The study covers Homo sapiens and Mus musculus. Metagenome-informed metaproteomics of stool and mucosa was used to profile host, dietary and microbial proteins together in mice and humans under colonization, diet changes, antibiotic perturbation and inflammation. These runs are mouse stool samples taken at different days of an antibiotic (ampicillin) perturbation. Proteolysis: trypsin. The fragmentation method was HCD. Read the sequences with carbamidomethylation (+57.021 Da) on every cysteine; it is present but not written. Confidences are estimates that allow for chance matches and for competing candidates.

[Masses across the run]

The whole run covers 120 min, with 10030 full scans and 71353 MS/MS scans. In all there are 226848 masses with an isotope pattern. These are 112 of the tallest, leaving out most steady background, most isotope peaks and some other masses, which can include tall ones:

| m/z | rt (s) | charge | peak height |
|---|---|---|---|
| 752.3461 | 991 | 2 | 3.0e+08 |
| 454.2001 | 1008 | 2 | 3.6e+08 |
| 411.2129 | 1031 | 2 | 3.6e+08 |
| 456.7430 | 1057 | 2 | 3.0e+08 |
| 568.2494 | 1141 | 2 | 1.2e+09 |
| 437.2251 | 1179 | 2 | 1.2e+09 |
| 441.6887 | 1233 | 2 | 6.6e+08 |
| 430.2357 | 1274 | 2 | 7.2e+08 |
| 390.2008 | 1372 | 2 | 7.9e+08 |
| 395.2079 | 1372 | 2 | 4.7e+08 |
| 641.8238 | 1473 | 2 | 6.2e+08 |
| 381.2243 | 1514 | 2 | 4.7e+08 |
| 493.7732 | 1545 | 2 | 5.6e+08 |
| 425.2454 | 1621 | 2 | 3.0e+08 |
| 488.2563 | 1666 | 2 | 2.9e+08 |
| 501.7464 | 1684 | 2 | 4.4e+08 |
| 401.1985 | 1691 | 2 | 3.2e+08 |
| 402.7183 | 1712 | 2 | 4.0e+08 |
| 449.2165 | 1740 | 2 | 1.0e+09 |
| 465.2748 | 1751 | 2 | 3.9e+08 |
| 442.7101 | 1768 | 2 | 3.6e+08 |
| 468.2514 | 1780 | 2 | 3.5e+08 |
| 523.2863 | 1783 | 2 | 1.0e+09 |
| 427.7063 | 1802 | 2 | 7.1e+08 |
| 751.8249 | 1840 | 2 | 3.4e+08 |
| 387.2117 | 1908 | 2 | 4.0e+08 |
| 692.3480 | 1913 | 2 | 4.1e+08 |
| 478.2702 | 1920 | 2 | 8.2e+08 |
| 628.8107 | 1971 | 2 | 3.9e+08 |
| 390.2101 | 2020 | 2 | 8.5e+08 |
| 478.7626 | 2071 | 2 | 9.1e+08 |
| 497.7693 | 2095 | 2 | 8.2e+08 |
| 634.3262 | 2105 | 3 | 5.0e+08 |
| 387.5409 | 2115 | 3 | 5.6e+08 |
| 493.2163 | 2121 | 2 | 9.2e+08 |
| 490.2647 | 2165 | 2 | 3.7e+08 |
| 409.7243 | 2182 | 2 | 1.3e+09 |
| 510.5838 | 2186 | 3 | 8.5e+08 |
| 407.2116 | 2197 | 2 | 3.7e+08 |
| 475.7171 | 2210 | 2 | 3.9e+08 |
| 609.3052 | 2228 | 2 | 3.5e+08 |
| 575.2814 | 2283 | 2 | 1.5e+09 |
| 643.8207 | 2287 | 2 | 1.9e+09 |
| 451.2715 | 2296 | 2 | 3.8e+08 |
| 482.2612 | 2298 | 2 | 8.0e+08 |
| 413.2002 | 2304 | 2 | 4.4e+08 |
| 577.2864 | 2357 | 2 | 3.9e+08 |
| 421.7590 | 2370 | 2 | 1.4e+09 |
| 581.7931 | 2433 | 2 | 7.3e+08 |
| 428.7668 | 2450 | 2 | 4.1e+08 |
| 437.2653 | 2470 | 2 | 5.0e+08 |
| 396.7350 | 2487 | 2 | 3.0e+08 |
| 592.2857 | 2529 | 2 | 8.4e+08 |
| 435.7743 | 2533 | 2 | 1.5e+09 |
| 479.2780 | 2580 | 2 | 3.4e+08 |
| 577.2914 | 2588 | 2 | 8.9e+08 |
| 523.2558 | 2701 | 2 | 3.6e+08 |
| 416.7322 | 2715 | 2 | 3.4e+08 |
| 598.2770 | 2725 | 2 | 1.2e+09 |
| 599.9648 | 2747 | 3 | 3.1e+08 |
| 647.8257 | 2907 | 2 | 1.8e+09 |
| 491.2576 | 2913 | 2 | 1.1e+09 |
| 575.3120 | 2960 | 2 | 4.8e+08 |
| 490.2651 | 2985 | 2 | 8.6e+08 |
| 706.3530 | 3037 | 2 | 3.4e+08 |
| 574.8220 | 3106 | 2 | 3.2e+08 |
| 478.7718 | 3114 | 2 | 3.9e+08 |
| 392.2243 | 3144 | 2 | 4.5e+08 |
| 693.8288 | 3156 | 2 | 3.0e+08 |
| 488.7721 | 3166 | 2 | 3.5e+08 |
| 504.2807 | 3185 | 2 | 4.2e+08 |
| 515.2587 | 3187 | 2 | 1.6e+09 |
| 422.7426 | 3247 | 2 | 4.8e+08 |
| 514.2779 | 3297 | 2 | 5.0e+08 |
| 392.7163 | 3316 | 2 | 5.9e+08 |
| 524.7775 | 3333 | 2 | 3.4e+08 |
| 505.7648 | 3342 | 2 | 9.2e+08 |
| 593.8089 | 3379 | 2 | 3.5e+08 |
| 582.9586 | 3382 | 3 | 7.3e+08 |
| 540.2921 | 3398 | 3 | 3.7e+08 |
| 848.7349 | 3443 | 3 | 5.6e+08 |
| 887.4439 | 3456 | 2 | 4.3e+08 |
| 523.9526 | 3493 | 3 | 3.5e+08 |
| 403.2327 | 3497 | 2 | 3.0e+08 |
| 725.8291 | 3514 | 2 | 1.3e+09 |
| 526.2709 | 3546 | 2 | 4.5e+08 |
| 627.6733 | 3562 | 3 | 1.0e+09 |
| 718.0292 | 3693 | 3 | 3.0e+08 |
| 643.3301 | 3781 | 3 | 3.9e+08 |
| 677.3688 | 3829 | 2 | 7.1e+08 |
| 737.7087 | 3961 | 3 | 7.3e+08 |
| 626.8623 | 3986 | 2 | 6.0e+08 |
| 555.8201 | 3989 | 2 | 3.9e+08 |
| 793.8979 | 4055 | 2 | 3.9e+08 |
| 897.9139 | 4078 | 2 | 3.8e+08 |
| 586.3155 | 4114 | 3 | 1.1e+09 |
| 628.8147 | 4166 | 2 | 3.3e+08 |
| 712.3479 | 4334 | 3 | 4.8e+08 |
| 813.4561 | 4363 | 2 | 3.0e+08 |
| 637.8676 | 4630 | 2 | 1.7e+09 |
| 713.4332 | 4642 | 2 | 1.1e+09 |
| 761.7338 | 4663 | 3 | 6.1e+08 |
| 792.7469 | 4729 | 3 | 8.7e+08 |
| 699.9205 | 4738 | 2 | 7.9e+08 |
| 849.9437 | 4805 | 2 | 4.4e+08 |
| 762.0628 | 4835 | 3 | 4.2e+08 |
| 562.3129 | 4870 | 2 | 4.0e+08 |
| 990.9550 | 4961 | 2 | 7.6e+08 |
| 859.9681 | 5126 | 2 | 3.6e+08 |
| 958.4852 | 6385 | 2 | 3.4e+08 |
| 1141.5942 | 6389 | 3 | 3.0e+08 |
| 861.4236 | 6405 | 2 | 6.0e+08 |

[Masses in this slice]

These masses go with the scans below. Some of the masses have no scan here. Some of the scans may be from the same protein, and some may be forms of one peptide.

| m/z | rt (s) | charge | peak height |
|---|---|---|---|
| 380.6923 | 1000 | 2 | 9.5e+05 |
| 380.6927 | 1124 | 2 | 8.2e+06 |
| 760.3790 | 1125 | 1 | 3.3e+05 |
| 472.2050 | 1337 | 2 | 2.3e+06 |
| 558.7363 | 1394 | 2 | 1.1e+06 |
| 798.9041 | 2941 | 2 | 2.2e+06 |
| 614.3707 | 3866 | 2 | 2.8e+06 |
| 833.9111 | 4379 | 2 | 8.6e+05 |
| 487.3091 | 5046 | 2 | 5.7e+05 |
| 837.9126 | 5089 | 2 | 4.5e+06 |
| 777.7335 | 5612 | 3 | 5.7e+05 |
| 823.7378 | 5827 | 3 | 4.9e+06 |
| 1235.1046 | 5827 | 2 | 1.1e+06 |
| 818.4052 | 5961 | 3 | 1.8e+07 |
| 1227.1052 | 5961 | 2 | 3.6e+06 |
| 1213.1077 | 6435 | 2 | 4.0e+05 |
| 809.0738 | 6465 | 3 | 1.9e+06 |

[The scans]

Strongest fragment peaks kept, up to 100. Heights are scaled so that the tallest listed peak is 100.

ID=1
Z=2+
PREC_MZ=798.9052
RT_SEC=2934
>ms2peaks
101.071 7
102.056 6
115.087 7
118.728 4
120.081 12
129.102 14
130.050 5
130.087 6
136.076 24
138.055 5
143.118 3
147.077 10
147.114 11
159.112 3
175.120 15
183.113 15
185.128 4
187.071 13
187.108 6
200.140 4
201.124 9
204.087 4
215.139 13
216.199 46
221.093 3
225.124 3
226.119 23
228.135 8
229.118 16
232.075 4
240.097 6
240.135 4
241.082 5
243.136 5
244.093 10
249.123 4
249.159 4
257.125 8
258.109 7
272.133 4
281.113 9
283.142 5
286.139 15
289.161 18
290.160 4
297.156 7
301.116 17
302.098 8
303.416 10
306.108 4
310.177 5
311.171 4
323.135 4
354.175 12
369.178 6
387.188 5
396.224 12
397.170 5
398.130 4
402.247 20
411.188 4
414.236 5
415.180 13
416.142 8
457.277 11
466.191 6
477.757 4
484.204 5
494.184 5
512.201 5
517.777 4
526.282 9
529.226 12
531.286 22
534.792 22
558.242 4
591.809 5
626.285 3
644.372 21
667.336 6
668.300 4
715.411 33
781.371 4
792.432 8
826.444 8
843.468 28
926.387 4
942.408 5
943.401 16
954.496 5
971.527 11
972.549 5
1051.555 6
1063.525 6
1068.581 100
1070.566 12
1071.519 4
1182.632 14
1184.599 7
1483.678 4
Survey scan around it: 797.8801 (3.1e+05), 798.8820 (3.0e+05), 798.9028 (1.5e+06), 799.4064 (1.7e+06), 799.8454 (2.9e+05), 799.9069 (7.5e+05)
Identified fragments: 175.120 [y1 +R], 289.161 [y2 +N], 402.247 [y3 +I], 531.286 [y4 +E], 644.372 [y5 +L], 715.411 [y6 +A], 843.468 [y7 +Q], 971.527 [y8 +Q], 1068.581 [y9 +P], 534.792 [y9++], 1182.632 [y10 +N], 591.809 [y10++], 229.118 [b2 +LD], 286.139 [b3 +G], 415.180 [b4 +E], 529.226 [b5 +N], 626.285 [b6 +P], 272.133 [y2-NH3], 826.444 [y7-NH3], 954.496 [y8-NH3], 477.757 [y8-NH3++], 1051.555 [y9-NH3], 526.282 [y9-NH3++], 397.170 [b4-H2O], 512.201 [b5-NH3], 201.124 [a2], 387.188 [a4], 185.128 [int. AL], 187.071 [int. GE], 200.140 [int. IN-CO], 215.139 [int. LE-CO], 225.124 [int. LE-H2O], 226.119 [int. PQ], 228.135 [int. IN], 243.136 [int. LE], 244.093 [int. EN], 257.125 [int. QQ], 301.116 [int. GEN], 302.098 [int. DGE], 354.175 [int. PQQ], 416.142 [int. DGEN], 667.336 [int. PQQALE], 101.071 [imm(Q)], 102.056 [imm(E)]
ID: LDGENPQQALEINR (firm, 99%)
Source protein: Myosin XVB (Myo15b, I7HPW8, Mus musculus)

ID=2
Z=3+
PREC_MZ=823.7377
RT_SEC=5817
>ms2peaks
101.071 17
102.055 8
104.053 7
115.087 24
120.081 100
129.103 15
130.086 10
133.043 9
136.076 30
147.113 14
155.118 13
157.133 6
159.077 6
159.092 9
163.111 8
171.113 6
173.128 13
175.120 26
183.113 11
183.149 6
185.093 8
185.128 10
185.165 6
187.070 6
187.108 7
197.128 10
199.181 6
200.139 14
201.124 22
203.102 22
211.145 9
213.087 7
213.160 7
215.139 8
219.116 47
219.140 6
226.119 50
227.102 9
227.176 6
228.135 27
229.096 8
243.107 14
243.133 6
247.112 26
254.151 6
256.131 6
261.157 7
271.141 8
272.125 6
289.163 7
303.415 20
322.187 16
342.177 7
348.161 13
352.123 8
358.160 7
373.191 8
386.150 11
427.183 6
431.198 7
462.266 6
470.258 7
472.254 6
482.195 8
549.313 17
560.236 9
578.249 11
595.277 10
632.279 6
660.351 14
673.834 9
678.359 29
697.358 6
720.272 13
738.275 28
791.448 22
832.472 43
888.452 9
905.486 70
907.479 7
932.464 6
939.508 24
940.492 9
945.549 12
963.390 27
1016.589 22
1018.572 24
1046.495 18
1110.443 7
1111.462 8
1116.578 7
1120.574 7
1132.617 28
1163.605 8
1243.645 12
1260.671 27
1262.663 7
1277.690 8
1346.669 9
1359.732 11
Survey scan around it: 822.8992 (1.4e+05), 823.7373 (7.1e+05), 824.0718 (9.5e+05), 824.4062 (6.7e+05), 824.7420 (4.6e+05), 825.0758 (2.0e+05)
Identified fragments: 175.120 [y1 +R], 322.187 [y2 +F], 549.313 [y4 +NL], 678.359 [y5 +E], 791.448 [y6 +I], 905.486 [y7 +N], 1018.572 [y8 +I], 1132.617 [y9 +N], 1260.671 [y10 +Q], 1359.732 [y11 +V], 247.112 [b2 +M[+15.9949]V], 348.161 [b3 +T], 578.249 [b5 +TE], 738.275 [b6 +C], 963.390 [b8 +PQ], 1110.443 [b9 +F], 660.351 [y5-H2O], 888.452 [y7-NH3], 1243.645 [y10-NH3], 183.113 [b2-CH4SO], 431.198 [b4-H2O], 560.236 [b5-H2O], 720.272 [b6-H2O], 219.116 [a2], 173.128 [int. VT-CO], 185.093 [int. TT-H2O], 200.139 [int. VQ-CO], 201.124 [int. VT], 203.102 [int. TT], 215.139 [int. IE-CO], 226.119 [int. PQ], 228.135 [int. VQ], 243.107 [int. QN], 243.133 [int. IE], 342.177 [int. VQN], 373.191 [int. PQF], 386.150 [int. CPQ], 472.254 [int. PQFV], 101.071 [imm(Q)], 102.055 [imm(E)], 104.053 [imm(M)], 120.081 [imm(F)], 133.043 [imm(C(cam))]
ID: M[+15.9949]VTTECPQFVQNINIENLFR (firm, 99%)
Source protein: Protein S100-A8 (S100a8, P27005, Mus musculus)

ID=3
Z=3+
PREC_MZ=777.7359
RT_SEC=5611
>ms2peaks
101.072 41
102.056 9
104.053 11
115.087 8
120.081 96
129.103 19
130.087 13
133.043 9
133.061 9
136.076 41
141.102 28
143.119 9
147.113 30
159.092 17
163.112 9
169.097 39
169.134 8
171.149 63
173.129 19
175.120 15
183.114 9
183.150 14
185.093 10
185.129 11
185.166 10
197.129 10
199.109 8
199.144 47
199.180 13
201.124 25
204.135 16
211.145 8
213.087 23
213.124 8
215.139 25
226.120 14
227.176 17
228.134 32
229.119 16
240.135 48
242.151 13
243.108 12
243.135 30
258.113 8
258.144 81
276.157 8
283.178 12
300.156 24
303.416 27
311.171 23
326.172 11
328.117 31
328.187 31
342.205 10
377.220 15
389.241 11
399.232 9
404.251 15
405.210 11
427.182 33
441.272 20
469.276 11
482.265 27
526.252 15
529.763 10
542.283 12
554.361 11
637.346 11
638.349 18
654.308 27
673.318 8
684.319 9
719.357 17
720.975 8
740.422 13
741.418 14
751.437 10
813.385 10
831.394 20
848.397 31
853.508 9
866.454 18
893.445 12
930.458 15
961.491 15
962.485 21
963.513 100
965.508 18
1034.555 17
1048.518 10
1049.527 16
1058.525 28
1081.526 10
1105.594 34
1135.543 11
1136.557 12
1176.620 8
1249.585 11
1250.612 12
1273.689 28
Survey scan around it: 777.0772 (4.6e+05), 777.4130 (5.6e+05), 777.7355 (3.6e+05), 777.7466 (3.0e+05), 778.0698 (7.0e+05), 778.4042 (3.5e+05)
Identified fragments: 147.113 [y1 +K], 204.135 [y2 +G], 404.251 [y4 +SL], 638.349 [y6 +SF], 751.437 [y7 +L], 866.454 [y8 +D], 963.513 [y9 +P], 482.265 [y9++], 1034.555 [y10 +A], 1105.594 [y11 +A], 1176.620 [y12 +A], 1273.689 [y13 +P], 637.346 [y13++], 258.144 [b3 +SGL], 405.210 [b4 +F], 831.394 [b8], 930.458 [b9 +V], 1058.525 [b10 +Q], 129.103 [y1-H2O], 130.087 [y1-NH3], 311.171 [y6-NH3++], 240.135 [b3-H2O], 813.385 [b8-H2O], 377.220 [a4], 326.172 [int. PDL], 328.117 [int. PDD], 427.182 [int. PDDV], 526.252 [int. PDDVV], 654.308 [int. PDDVVQ], 101.072 [imm(Q)], 120.081 [imm(F)]
ID: SGLFPDDVVQPAAAPDLSFSLGK (firm, 99%)
Source protein: Myosin XVB (Myo15b, I7HPW8, Mus musculus)

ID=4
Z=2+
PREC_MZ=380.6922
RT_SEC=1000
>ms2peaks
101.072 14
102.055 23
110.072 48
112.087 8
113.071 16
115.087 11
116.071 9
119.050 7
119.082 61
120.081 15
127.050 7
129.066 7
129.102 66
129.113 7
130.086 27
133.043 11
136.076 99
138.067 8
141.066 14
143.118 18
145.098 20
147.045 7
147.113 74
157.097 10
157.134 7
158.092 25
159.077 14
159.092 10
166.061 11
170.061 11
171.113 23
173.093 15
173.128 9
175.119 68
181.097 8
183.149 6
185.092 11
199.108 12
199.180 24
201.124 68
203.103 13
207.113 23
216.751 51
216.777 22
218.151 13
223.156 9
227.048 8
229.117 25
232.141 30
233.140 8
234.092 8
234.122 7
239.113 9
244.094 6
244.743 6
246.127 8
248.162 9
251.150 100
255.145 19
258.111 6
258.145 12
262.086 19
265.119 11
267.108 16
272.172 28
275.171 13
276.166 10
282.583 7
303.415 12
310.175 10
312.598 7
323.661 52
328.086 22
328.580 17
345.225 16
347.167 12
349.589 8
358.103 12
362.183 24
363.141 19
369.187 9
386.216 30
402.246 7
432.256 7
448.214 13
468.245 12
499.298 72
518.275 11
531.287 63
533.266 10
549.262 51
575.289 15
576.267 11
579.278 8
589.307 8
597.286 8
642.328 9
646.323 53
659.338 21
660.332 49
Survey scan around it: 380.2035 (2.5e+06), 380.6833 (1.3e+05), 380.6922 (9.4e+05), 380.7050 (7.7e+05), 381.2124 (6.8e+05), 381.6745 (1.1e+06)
Identified fragments: 175.119 [y1 +R], 232.141 [y2 +G], 345.225 [y3 +L], 499.298 [y5 +GP], 262.086 [b2 +TC], 158.092 [y1-NH3], 234.092 [a2], 112.087 [imm(R-NH3)], 129.113 [imm(R)], 133.043 [imm(C(cam))]
ID: TCGPLGR (good, 90%)
Source protein: Atypical kinase COQ8B, mitochondrial (Coq8b, Q566J8, Mus musculus)

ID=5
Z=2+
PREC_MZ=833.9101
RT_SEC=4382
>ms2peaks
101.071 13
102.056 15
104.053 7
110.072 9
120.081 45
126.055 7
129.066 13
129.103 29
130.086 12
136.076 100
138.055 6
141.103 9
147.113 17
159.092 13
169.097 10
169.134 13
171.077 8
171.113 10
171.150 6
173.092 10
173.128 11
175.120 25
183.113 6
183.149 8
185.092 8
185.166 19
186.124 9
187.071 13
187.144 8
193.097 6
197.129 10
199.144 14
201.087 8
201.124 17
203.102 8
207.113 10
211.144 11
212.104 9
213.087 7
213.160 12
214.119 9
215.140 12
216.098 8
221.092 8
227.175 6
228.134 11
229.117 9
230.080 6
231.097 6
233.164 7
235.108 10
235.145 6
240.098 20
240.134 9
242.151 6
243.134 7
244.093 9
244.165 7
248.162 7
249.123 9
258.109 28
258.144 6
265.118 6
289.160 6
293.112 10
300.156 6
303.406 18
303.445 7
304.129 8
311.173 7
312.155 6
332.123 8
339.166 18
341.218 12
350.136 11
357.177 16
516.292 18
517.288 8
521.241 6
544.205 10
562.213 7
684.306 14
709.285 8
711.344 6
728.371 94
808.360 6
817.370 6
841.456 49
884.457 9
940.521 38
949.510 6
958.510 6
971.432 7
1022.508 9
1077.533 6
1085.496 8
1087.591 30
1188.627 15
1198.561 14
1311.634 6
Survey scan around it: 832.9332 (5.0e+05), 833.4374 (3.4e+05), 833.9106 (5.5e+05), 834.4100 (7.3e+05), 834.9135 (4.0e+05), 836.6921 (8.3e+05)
Identified fragments: no ion series assigned
ID: unknown

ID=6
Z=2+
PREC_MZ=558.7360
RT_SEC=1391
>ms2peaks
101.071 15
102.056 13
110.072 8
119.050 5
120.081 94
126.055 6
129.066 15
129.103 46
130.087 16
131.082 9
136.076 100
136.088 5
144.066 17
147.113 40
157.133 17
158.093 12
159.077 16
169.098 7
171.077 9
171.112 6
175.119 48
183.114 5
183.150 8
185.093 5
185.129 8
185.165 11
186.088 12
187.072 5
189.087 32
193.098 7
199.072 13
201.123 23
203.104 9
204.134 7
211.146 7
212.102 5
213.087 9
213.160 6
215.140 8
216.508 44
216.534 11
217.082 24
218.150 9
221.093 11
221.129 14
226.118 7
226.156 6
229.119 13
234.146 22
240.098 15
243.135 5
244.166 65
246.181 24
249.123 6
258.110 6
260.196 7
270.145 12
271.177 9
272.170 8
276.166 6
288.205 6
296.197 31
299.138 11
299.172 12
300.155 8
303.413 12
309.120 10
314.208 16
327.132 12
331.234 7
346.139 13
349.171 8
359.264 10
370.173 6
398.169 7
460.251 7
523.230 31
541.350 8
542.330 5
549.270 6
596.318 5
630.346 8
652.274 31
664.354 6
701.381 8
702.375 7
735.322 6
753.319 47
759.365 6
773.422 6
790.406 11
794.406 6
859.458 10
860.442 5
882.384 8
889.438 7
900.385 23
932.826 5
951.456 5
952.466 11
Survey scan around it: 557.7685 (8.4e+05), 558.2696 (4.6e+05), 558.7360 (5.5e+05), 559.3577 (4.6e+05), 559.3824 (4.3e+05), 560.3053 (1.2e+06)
Identified fragments: 175.119 [y1 +R], 276.166 [y2 +T], 523.230 [y4 +SC], 652.274 [y5 +E], 753.319 [y6 +T], 900.385 [y7 +F], 217.082 [b2 +DT], 158.093 [y1-NH3], 882.384 [y7-H2O], 199.072 [b2-H2O], 346.139 [b3-H2O], 189.087 [a2], 102.056 [imm(E)], 120.081 [imm(F)]
ID: DTFTESCTR (firm, 99%)
Source protein: Myosin XVB (Myo15b, I7HPW8, Mus musculus)

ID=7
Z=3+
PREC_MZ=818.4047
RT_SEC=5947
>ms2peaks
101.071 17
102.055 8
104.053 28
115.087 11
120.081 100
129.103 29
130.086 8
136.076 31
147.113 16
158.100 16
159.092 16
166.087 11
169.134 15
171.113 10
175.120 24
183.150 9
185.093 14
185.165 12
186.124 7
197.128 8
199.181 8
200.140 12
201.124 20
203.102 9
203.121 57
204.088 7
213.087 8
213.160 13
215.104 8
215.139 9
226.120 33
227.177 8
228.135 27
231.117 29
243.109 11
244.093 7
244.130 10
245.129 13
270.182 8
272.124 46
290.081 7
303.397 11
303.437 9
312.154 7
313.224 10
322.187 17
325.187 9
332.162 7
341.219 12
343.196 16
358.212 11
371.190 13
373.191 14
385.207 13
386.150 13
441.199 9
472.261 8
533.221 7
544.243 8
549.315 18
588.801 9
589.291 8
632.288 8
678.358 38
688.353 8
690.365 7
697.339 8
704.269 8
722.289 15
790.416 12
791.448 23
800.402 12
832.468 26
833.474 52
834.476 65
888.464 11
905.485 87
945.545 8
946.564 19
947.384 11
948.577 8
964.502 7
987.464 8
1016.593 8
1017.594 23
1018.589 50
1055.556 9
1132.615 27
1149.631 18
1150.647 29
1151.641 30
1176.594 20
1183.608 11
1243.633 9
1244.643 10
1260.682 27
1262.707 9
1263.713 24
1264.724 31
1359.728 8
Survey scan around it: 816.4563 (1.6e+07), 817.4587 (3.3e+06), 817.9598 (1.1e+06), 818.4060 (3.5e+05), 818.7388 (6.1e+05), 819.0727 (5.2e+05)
Compared with scan 2, the neutral mass is about 16.00 Da lighter. The peaks in common include scan 2's y2, y4, y5, y6, y7, y9, y10 and y11. Moved by the same mass: scan 2's b2 to 231.117, b3 to 332.162, b6 to 722.289, b8 to 947.384.
Identified fragments: 175.120 [y1 +R], 322.187 [y2 +F], 549.315 [y4 +NL], 678.358 [y5 +E], 791.448 [y6 +I], 905.485 [y7 +N], 1132.615 [y9 +NI], 1260.682 [y10 +Q], 1359.728 [y11 +V], 231.117 [b2 +MV], 332.162 [b3 +T], 722.289 [b6 +TEC], 947.384 [b8 +PQ], 888.464 [y7-NH3], 1243.633 [y10-NH3], 544.243 [b5-H2O], 704.269 [b6-H2O], 203.121 [a2], 341.219 [int. INI], 373.191 [int. PQF], 386.150 [int. CPQ], 533.221 [int. CPQF], 101.071 [imm(Q)], 102.055 [imm(E)], 104.053 [imm(M)], 120.081 [imm(F)], 1244.643 [y10-NH3 isotope]
ID: MVTTECPQFVQNINIENLFR (firm, 99%)
Source protein: Protein S100-A8 (S100a8, P27005, Mus musculus)

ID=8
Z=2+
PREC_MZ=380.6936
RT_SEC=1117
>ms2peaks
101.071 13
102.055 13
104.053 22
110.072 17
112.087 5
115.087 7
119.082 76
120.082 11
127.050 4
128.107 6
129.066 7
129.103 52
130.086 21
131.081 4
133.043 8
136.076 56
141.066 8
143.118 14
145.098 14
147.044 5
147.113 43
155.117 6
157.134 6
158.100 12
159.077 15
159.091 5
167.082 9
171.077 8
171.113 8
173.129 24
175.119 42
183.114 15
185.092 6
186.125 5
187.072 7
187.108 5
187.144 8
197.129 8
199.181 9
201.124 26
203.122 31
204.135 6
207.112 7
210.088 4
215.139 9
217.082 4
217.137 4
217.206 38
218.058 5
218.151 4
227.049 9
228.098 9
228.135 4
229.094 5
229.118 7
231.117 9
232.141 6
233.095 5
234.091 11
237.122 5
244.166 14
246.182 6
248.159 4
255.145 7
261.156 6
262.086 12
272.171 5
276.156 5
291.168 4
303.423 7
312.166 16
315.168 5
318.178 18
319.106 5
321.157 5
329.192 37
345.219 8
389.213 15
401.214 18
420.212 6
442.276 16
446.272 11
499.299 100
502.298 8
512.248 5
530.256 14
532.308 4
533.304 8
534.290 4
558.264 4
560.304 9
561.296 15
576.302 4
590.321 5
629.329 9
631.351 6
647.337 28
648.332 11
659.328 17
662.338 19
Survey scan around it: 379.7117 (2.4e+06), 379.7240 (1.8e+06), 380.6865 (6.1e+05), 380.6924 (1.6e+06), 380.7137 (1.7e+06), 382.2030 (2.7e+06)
The same precursor as scan 4, but 2 min later. Recurring here: that scan's b2, y1, y2, y3 and y5.
Identified fragments: 175.119 [y1 +R], 232.141 [y2 +G], 345.219 [y3 +L], 442.276 [y4 +P], 499.299 [y5 +G], 659.328 [y6 +C], 262.086 [b2 +TC], 319.106 [b3 +G], 234.091 [a2], 112.087 [imm(R-NH3)], 133.043 [imm(C(cam))]
ID: TCGPLGR (firm, 99%)
Source protein: Atypical kinase COQ8B, mitochondrial (Coq8b, Q566J8, Mus musculus)

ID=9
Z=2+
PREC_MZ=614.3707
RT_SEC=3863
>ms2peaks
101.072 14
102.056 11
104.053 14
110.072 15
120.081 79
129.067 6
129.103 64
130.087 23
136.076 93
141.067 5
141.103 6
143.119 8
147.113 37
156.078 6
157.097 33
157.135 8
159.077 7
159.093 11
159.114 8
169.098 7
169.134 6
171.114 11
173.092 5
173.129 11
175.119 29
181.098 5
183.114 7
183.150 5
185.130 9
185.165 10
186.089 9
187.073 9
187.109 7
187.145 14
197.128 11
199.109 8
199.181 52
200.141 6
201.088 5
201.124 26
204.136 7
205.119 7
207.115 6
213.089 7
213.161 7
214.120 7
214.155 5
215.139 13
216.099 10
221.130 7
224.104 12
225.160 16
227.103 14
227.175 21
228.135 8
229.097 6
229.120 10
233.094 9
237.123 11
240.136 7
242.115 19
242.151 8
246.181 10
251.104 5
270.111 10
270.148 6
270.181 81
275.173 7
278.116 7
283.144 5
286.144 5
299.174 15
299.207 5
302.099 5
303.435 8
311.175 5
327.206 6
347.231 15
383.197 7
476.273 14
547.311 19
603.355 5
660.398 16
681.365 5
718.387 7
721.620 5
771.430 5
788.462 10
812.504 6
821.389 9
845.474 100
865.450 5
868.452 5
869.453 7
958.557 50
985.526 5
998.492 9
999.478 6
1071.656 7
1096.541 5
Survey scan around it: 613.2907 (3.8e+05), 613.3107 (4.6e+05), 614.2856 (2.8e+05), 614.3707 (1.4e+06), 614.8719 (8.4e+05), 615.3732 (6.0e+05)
Identified fragments: 147.113 [y1 +K], 347.231 [y3 +VT], 476.273 [y4 +E], 547.311 [y5 +A], 660.398 [y6 +L], 788.462 [y8 +GA], 958.557 [y10 +GL], 1071.656 [y11 +L], 157.097 [b2 +VG], 270.181 [b3 +L], 327.206 [b4 +G], 130.087 [y1-NH3], 771.430 [y8-NH3], 129.103 [a2], 299.207 [a4], 228.135 [int. GLG], 242.151 [int. LGA], 299.174 [int. GLGA], 102.056 [imm(E)]
ID: VGLGLGALAEVTK (firm, 99%)
Source protein: Atypical kinase COQ8B, mitochondrial (Coq8b, Q566J8, Mus musculus)

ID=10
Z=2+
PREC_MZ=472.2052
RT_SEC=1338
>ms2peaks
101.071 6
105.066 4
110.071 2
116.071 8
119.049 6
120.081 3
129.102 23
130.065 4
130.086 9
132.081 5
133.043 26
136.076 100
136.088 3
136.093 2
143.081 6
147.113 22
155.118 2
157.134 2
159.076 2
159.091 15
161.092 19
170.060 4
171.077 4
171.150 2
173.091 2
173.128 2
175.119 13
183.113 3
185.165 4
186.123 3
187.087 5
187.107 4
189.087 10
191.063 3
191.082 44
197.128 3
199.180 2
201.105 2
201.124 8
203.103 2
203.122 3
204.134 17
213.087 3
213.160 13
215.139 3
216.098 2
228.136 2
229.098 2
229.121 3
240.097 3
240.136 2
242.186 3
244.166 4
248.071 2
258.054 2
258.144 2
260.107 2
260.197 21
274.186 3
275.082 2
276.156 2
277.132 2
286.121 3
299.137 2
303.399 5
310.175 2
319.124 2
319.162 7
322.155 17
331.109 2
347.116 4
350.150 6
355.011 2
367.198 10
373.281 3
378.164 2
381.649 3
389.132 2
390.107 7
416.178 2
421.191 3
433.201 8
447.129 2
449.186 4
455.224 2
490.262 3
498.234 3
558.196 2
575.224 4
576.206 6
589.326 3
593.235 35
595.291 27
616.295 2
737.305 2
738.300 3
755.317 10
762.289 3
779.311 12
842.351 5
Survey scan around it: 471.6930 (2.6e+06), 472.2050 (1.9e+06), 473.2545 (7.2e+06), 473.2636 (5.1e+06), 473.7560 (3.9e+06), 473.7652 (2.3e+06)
Identified fragments: 147.113 [y1 +K], 310.175 [y2 +Y], 367.198 [y3 +G], 498.234 [y4 +M], 595.291 [y5 +P], 755.317 [y6 +C], 378.164 [y6++], 842.351 [y7 +S], 189.087 [b2 +TS], 129.102 [y1-H2O], 130.086 [y1-NH3], 738.300 [y6-NH3], 171.077 [b2-H2O], 331.109 [b3-H2O], 161.092 [a2], 286.121 [int. PMG], 389.132 [int. CPM], 449.186 [int. PMGY], 133.043 [imm(C(cam))], 136.076 [imm(Y)]
ID: TSCPMGYK (firm, 99%)
Source protein: Regenerating islet-derived protein 3-alpha (Reg3a, O09037, Mus musculus)
Apparently also in the isolation window: YWCNDGK (2+, m/z 471.69): 204.134 [y2], 319.162 [y3], 350.150 [b2], 433.201 [y4], 593.235 [y5], 779.311 [y6]

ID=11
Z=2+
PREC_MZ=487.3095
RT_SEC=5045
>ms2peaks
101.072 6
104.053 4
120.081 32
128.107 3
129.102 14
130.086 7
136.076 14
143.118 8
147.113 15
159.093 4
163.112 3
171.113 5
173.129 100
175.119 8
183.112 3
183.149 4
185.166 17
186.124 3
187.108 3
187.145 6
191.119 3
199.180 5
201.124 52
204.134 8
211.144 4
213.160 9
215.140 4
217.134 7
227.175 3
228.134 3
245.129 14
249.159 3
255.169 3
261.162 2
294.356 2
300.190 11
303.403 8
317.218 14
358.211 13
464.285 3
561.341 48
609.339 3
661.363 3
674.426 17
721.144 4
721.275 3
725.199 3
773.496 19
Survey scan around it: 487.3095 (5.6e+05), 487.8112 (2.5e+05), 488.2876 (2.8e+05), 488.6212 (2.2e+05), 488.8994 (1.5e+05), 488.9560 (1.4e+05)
Identified fragments: 147.113 [y1 +K], 204.134 [y2 +G], 317.218 [y3 +I], 464.285 [y4 +F], 561.341 [y5 +P], 674.426 [y6 +L], 773.496 [y7 +V], 201.124 [b2 +SL], 300.190 [b3 +V], 129.102 [y1-H2O], 130.086 [y1-NH3], 186.124 [y2-H2O], 187.108 [y2-NH3], 183.112 [b2-H2O], 173.129 [a2], 143.118 [int. IG-CO], 171.113 [int. IG], 183.149 [int. LP-CO], 185.166 [int. LV-CO], 211.144 [int. LP], 213.160 [int. LV], 217.134 [int. PF-CO], 245.129 [int. PF], 261.162 [int. FI], 358.211 [int. LPF], 120.081 [imm(F)]
ID: SLVLPFIGK (firm, 99%)
Source protein: BPI fold-containing family A member 2 (Bpifa2, P07743, Mus musculus)

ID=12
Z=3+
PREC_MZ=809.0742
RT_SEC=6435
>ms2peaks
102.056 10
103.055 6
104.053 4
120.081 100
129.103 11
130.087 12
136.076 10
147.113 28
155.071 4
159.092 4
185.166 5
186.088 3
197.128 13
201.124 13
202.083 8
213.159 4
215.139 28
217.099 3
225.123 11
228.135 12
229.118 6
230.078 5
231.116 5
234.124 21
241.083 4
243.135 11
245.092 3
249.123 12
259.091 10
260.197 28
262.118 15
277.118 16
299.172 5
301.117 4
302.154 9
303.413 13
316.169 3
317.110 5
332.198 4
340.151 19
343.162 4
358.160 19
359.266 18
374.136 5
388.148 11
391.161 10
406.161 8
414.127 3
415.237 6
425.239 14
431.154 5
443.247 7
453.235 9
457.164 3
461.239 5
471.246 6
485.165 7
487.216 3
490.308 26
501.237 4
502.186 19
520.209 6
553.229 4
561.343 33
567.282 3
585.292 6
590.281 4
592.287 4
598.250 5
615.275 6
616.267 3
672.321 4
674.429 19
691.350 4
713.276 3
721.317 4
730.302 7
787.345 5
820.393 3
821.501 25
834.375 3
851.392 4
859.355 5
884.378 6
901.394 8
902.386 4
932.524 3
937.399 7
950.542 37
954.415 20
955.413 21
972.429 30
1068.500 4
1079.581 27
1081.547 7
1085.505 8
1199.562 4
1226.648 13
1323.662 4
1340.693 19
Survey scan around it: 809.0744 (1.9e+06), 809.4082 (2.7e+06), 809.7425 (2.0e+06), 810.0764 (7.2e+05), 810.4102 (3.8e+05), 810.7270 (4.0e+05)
Identified fragments: 147.113 [y1 +K], 260.197 [y2 +I], 359.266 [y3 +V], 490.308 [y4 +M], 561.343 [y5 +A], 674.429 [y6 +L], 821.501 [y7 +F], 950.542 [y8 +E], 1079.581 [y9 +E], 1226.648 [y10 +F], 1340.693 [y11 +N], 243.135 [b2 +EL], 358.160 [b3 +D], 471.246 [b4 +I], 585.292 [b5 +N], 672.321 [b6 +S], 787.345 [b7 +D], 901.394 [b8 +N], 972.429 [b9 +A], 1085.505 [b10 +I], 1199.562 [b11 +N], 129.103 [y1-H2O], 130.087 [y1-NH3], 932.524 [y8-H2O], 1323.662 [y11-NH3], 225.123 [b2-H2O], 340.151 [b3-H2O], 453.235 [b4-H2O], 567.282 [b5-H2O], 884.378 [b8-NH3], 954.415 [b9-H2O], 955.413 [b9-NH3], 1068.500 [b10-NH3], 102.056 [a1], 215.139 [a2], 185.166 [int. VI-CO], 186.088 [int. NA], 201.124 [int. LD-CO], 202.083 [int. NS], 213.159 [int. VI], 228.135 [int. IN], 229.118 [int. LD], 230.078 [int. DN], 231.116 [int. MV], 234.124 [int. NF-CO], 241.083 [int. EE-H2O], 249.123 [int. FE-CO], 259.091 [int. EE], 262.118 [int. NF], 277.118 [int. FE], 299.172 [int. NAI], 301.117 [int. DNA], 302.154 [int. AMV], 316.169 [int. LAM], 317.110 [int. NSD], 332.198 [int. FLA], 343.162 [int. DIN], 388.148 [int. SDNA], 391.161 [int. NFE], 406.161 [int. FEE], 415.237 [int. LAMV], 431.154 [int. NSDN], 461.239 [int. EFLA], 520.209 [int. NFEE], 553.229 [int. FEEF], 104.053 [imm(M)], 120.081 [imm(F)]
ID: ELDINSDNAINFEEFLAMVIK (firm, 99%)
Source protein: Protein S100-A8 (S100a8, P27005, Mus musculus)

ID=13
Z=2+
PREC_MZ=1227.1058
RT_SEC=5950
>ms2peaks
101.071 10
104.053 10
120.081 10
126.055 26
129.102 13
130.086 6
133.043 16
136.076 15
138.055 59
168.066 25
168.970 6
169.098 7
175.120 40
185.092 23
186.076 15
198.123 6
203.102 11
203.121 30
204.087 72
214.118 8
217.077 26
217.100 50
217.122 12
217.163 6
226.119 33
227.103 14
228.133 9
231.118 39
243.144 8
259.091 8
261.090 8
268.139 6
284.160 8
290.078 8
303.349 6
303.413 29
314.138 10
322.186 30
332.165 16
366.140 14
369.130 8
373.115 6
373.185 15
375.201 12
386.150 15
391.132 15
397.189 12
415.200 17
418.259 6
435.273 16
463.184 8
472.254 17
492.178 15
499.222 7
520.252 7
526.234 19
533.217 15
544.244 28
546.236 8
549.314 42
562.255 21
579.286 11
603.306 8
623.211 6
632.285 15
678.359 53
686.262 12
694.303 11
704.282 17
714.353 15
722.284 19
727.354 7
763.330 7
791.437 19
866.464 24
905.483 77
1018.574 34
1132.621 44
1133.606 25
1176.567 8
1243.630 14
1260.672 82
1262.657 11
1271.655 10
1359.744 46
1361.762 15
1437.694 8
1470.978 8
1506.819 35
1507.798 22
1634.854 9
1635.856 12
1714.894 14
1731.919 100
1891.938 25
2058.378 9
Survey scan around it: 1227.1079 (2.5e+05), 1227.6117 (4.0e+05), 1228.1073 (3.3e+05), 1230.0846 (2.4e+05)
Same neutral mass as scan 7, in a different charge state and at about the same time. Shared peaks include scan 7's y2, y4, y5, y6, y7, y9, y10 and y11.
Identified fragments: 175.120 [y1 +R], 322.186 [y2 +F], 435.273 [y3 +L], 549.314 [y4 +N], 678.359 [y5 +E], 791.437 [y6 +I], 905.483 [y7 +N], 1018.574 [y8 +I], 1132.621 [y9 +N], 1260.672 [y10 +Q], 1359.744 [y11 +V], 1506.819 [y12 +F], 1634.854 [y13 +Q], 1731.919 [y14 +P], 866.464 [y14++], 1891.938 [y15 +C], 231.118 [b2 +MV], 332.165 [b3 +T], 562.255 [b5 +TE], 722.284 [b6 +C], 1243.630 [y10-NH3], 1714.894 [y14-NH3], 415.200 [b4-H2O], 544.244 [b5-H2O], 704.282 [b6-H2O], 203.121 [a2], 185.092 [int. TT-H2O], 198.123 [int. PQ-CO], 203.102 [int. TT], 226.119 [int. PQ], 228.133 [int. VQ], 373.115 [int. TEC-H2O], 373.185 [int. PQF], 375.201 [int. QFV], 386.150 [int. CPQ], 391.132 [int. TEC], 472.254 [int. PQFV], 492.178 [int. TTEC], 533.217 [int. CPQF], 714.353 [int. PQFVQN], 101.071 [imm(Q)], 104.053 [imm(M)], 120.081 [imm(F)], 133.043 [imm(C(cam))], 1635.856 [y13 isotope]
ID: MVTTECPQFVQNINIENLFR (firm, 99%)
Source protein: Protein S100-A8 (S100a8, P27005, Mus musculus)

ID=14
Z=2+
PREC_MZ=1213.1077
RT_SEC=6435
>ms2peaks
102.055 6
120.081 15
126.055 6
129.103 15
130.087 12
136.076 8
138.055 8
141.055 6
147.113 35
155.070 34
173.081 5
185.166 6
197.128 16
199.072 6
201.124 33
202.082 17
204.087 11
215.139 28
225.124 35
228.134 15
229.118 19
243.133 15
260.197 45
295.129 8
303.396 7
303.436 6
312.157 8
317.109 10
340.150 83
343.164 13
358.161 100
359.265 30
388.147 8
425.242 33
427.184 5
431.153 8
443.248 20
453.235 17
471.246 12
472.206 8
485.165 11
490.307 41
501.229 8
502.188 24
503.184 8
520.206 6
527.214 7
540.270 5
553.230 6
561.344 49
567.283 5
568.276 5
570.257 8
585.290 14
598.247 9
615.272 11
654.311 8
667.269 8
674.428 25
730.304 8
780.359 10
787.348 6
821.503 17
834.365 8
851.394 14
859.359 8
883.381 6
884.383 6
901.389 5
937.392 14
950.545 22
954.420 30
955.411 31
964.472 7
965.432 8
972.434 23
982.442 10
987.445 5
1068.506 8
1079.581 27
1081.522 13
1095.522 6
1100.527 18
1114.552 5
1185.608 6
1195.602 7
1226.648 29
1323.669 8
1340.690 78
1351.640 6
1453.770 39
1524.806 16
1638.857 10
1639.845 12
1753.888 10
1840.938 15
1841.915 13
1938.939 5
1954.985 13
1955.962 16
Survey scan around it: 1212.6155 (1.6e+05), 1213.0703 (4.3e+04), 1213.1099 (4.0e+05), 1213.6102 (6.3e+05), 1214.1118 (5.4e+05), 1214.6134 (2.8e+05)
The same neutral mass as scan 12, in a different charge state and at about the same time. The peaks in common include scan 12's y4, y5, y6, y7, y8, y9, y10 and y11.
Identified fragments: 147.113 [y1 +K], 260.197 [y2 +I], 359.265 [y3 +V], 490.307 [y4 +M], 561.344 [y5 +A], 674.428 [y6 +L], 821.503 [y7 +F], 950.545 [y8 +E], 1079.581 [y9 +E], 1226.648 [y10 +F], 1340.690 [y11 +N], 1453.770 [y12 +I], 1524.806 [y13 +A], 1638.857 [y14 +N], 1753.888 [y15 +D], 1840.938 [y16 +S], 243.133 [b2 +EL], 358.161 [b3 +D], 471.246 [b4 +I], 585.290 [b5 +N], 787.348 [b7 +SD], 901.389 [b8 +N], 972.434 [b9 +A], 129.103 [y1-H2O], 130.087 [y1-NH3], 1323.669 [y11-NH3], 225.124 [b2-H2O], 340.150 [b3-H2O], 453.235 [b4-H2O], 567.283 [b5-H2O], 654.311 [b6-H2O], 883.381 [b8-H2O], 954.420 [b9-H2O], 955.411 [b9-NH3], 102.055 [a1], 215.139 [a2], 443.248 [a4], 201.124 [int. LD-CO], 202.082 [int. NS], 228.134 [int. IN], 229.118 [int. LD], 317.109 [int. NSD], 343.164 [int. DIN], 388.147 [int. SDNA], 431.153 [int. NSDN], 520.206 [int. NFEE], 553.230 [int. FEEF], 120.081 [imm(F)], 884.383 [b8-H2O isotope]
ID: ELDINSDNAINFEEFLAMVIK (firm, 99%)
Source protein: Protein S100-A8 (S100a8, P27005, Mus musculus)

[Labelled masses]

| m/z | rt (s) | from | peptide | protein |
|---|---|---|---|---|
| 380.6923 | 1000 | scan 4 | TCGPLGR | Coq8b |
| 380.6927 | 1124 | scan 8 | TCGPLGR | Coq8b |
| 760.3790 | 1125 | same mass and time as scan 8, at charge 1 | TCGPLGR | Coq8b |
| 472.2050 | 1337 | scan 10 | TSCPMGYK | Reg3a |
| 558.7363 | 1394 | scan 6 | DTFTESCTR | Myo15b |
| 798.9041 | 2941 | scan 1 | LDGENPQQALEINR | Myo15b |
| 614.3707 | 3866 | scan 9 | VGLGLGALAEVTK | Coq8b |
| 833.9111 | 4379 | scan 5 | unknown | - |
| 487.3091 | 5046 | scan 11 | SLVLPFIGK | Bpifa2 |
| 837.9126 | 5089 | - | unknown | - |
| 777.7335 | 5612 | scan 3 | SGLFPDDVVQPAAAPDLSFSLGK | Myo15b |
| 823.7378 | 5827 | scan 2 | M[+15.9949]VTTECPQFVQNINIENLFR | S100a8 |
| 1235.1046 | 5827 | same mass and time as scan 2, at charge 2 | M[+15.9949]VTTECPQFVQNINIENLFR | S100a8 |
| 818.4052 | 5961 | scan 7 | MVTTECPQFVQNINIENLFR | S100a8 |
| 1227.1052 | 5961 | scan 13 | MVTTECPQFVQNINIENLFR | S100a8 |
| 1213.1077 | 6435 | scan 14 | ELDINSDNAINFEEFLAMVIK | S100a8 |
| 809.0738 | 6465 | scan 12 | ELDINSDNAINFEEFLAMVIK | S100a8 |

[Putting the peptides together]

- Scans 1, 3 and 6: 3 peptides of Myosin XVB (Myo15b, I7HPW8, Mus musculus). These scans cover residues 1504-1517, 2281-2289 and 2477-2499 of its 3033 residues.
- Scans 2, 7, 12, 13 and 14: 2 peptides of Protein S100-A8 (S100a8, P27005, Mus musculus). These scans cover residues 37-77 of its 89 residues.
- Scans 4, 8 and 9: 2 peptides of Atypical kinase COQ8B, mitochondrial (Coq8b, Q566J8, Mus musculus). These scans cover residues 12-18 and 101-113 of its 533 residues.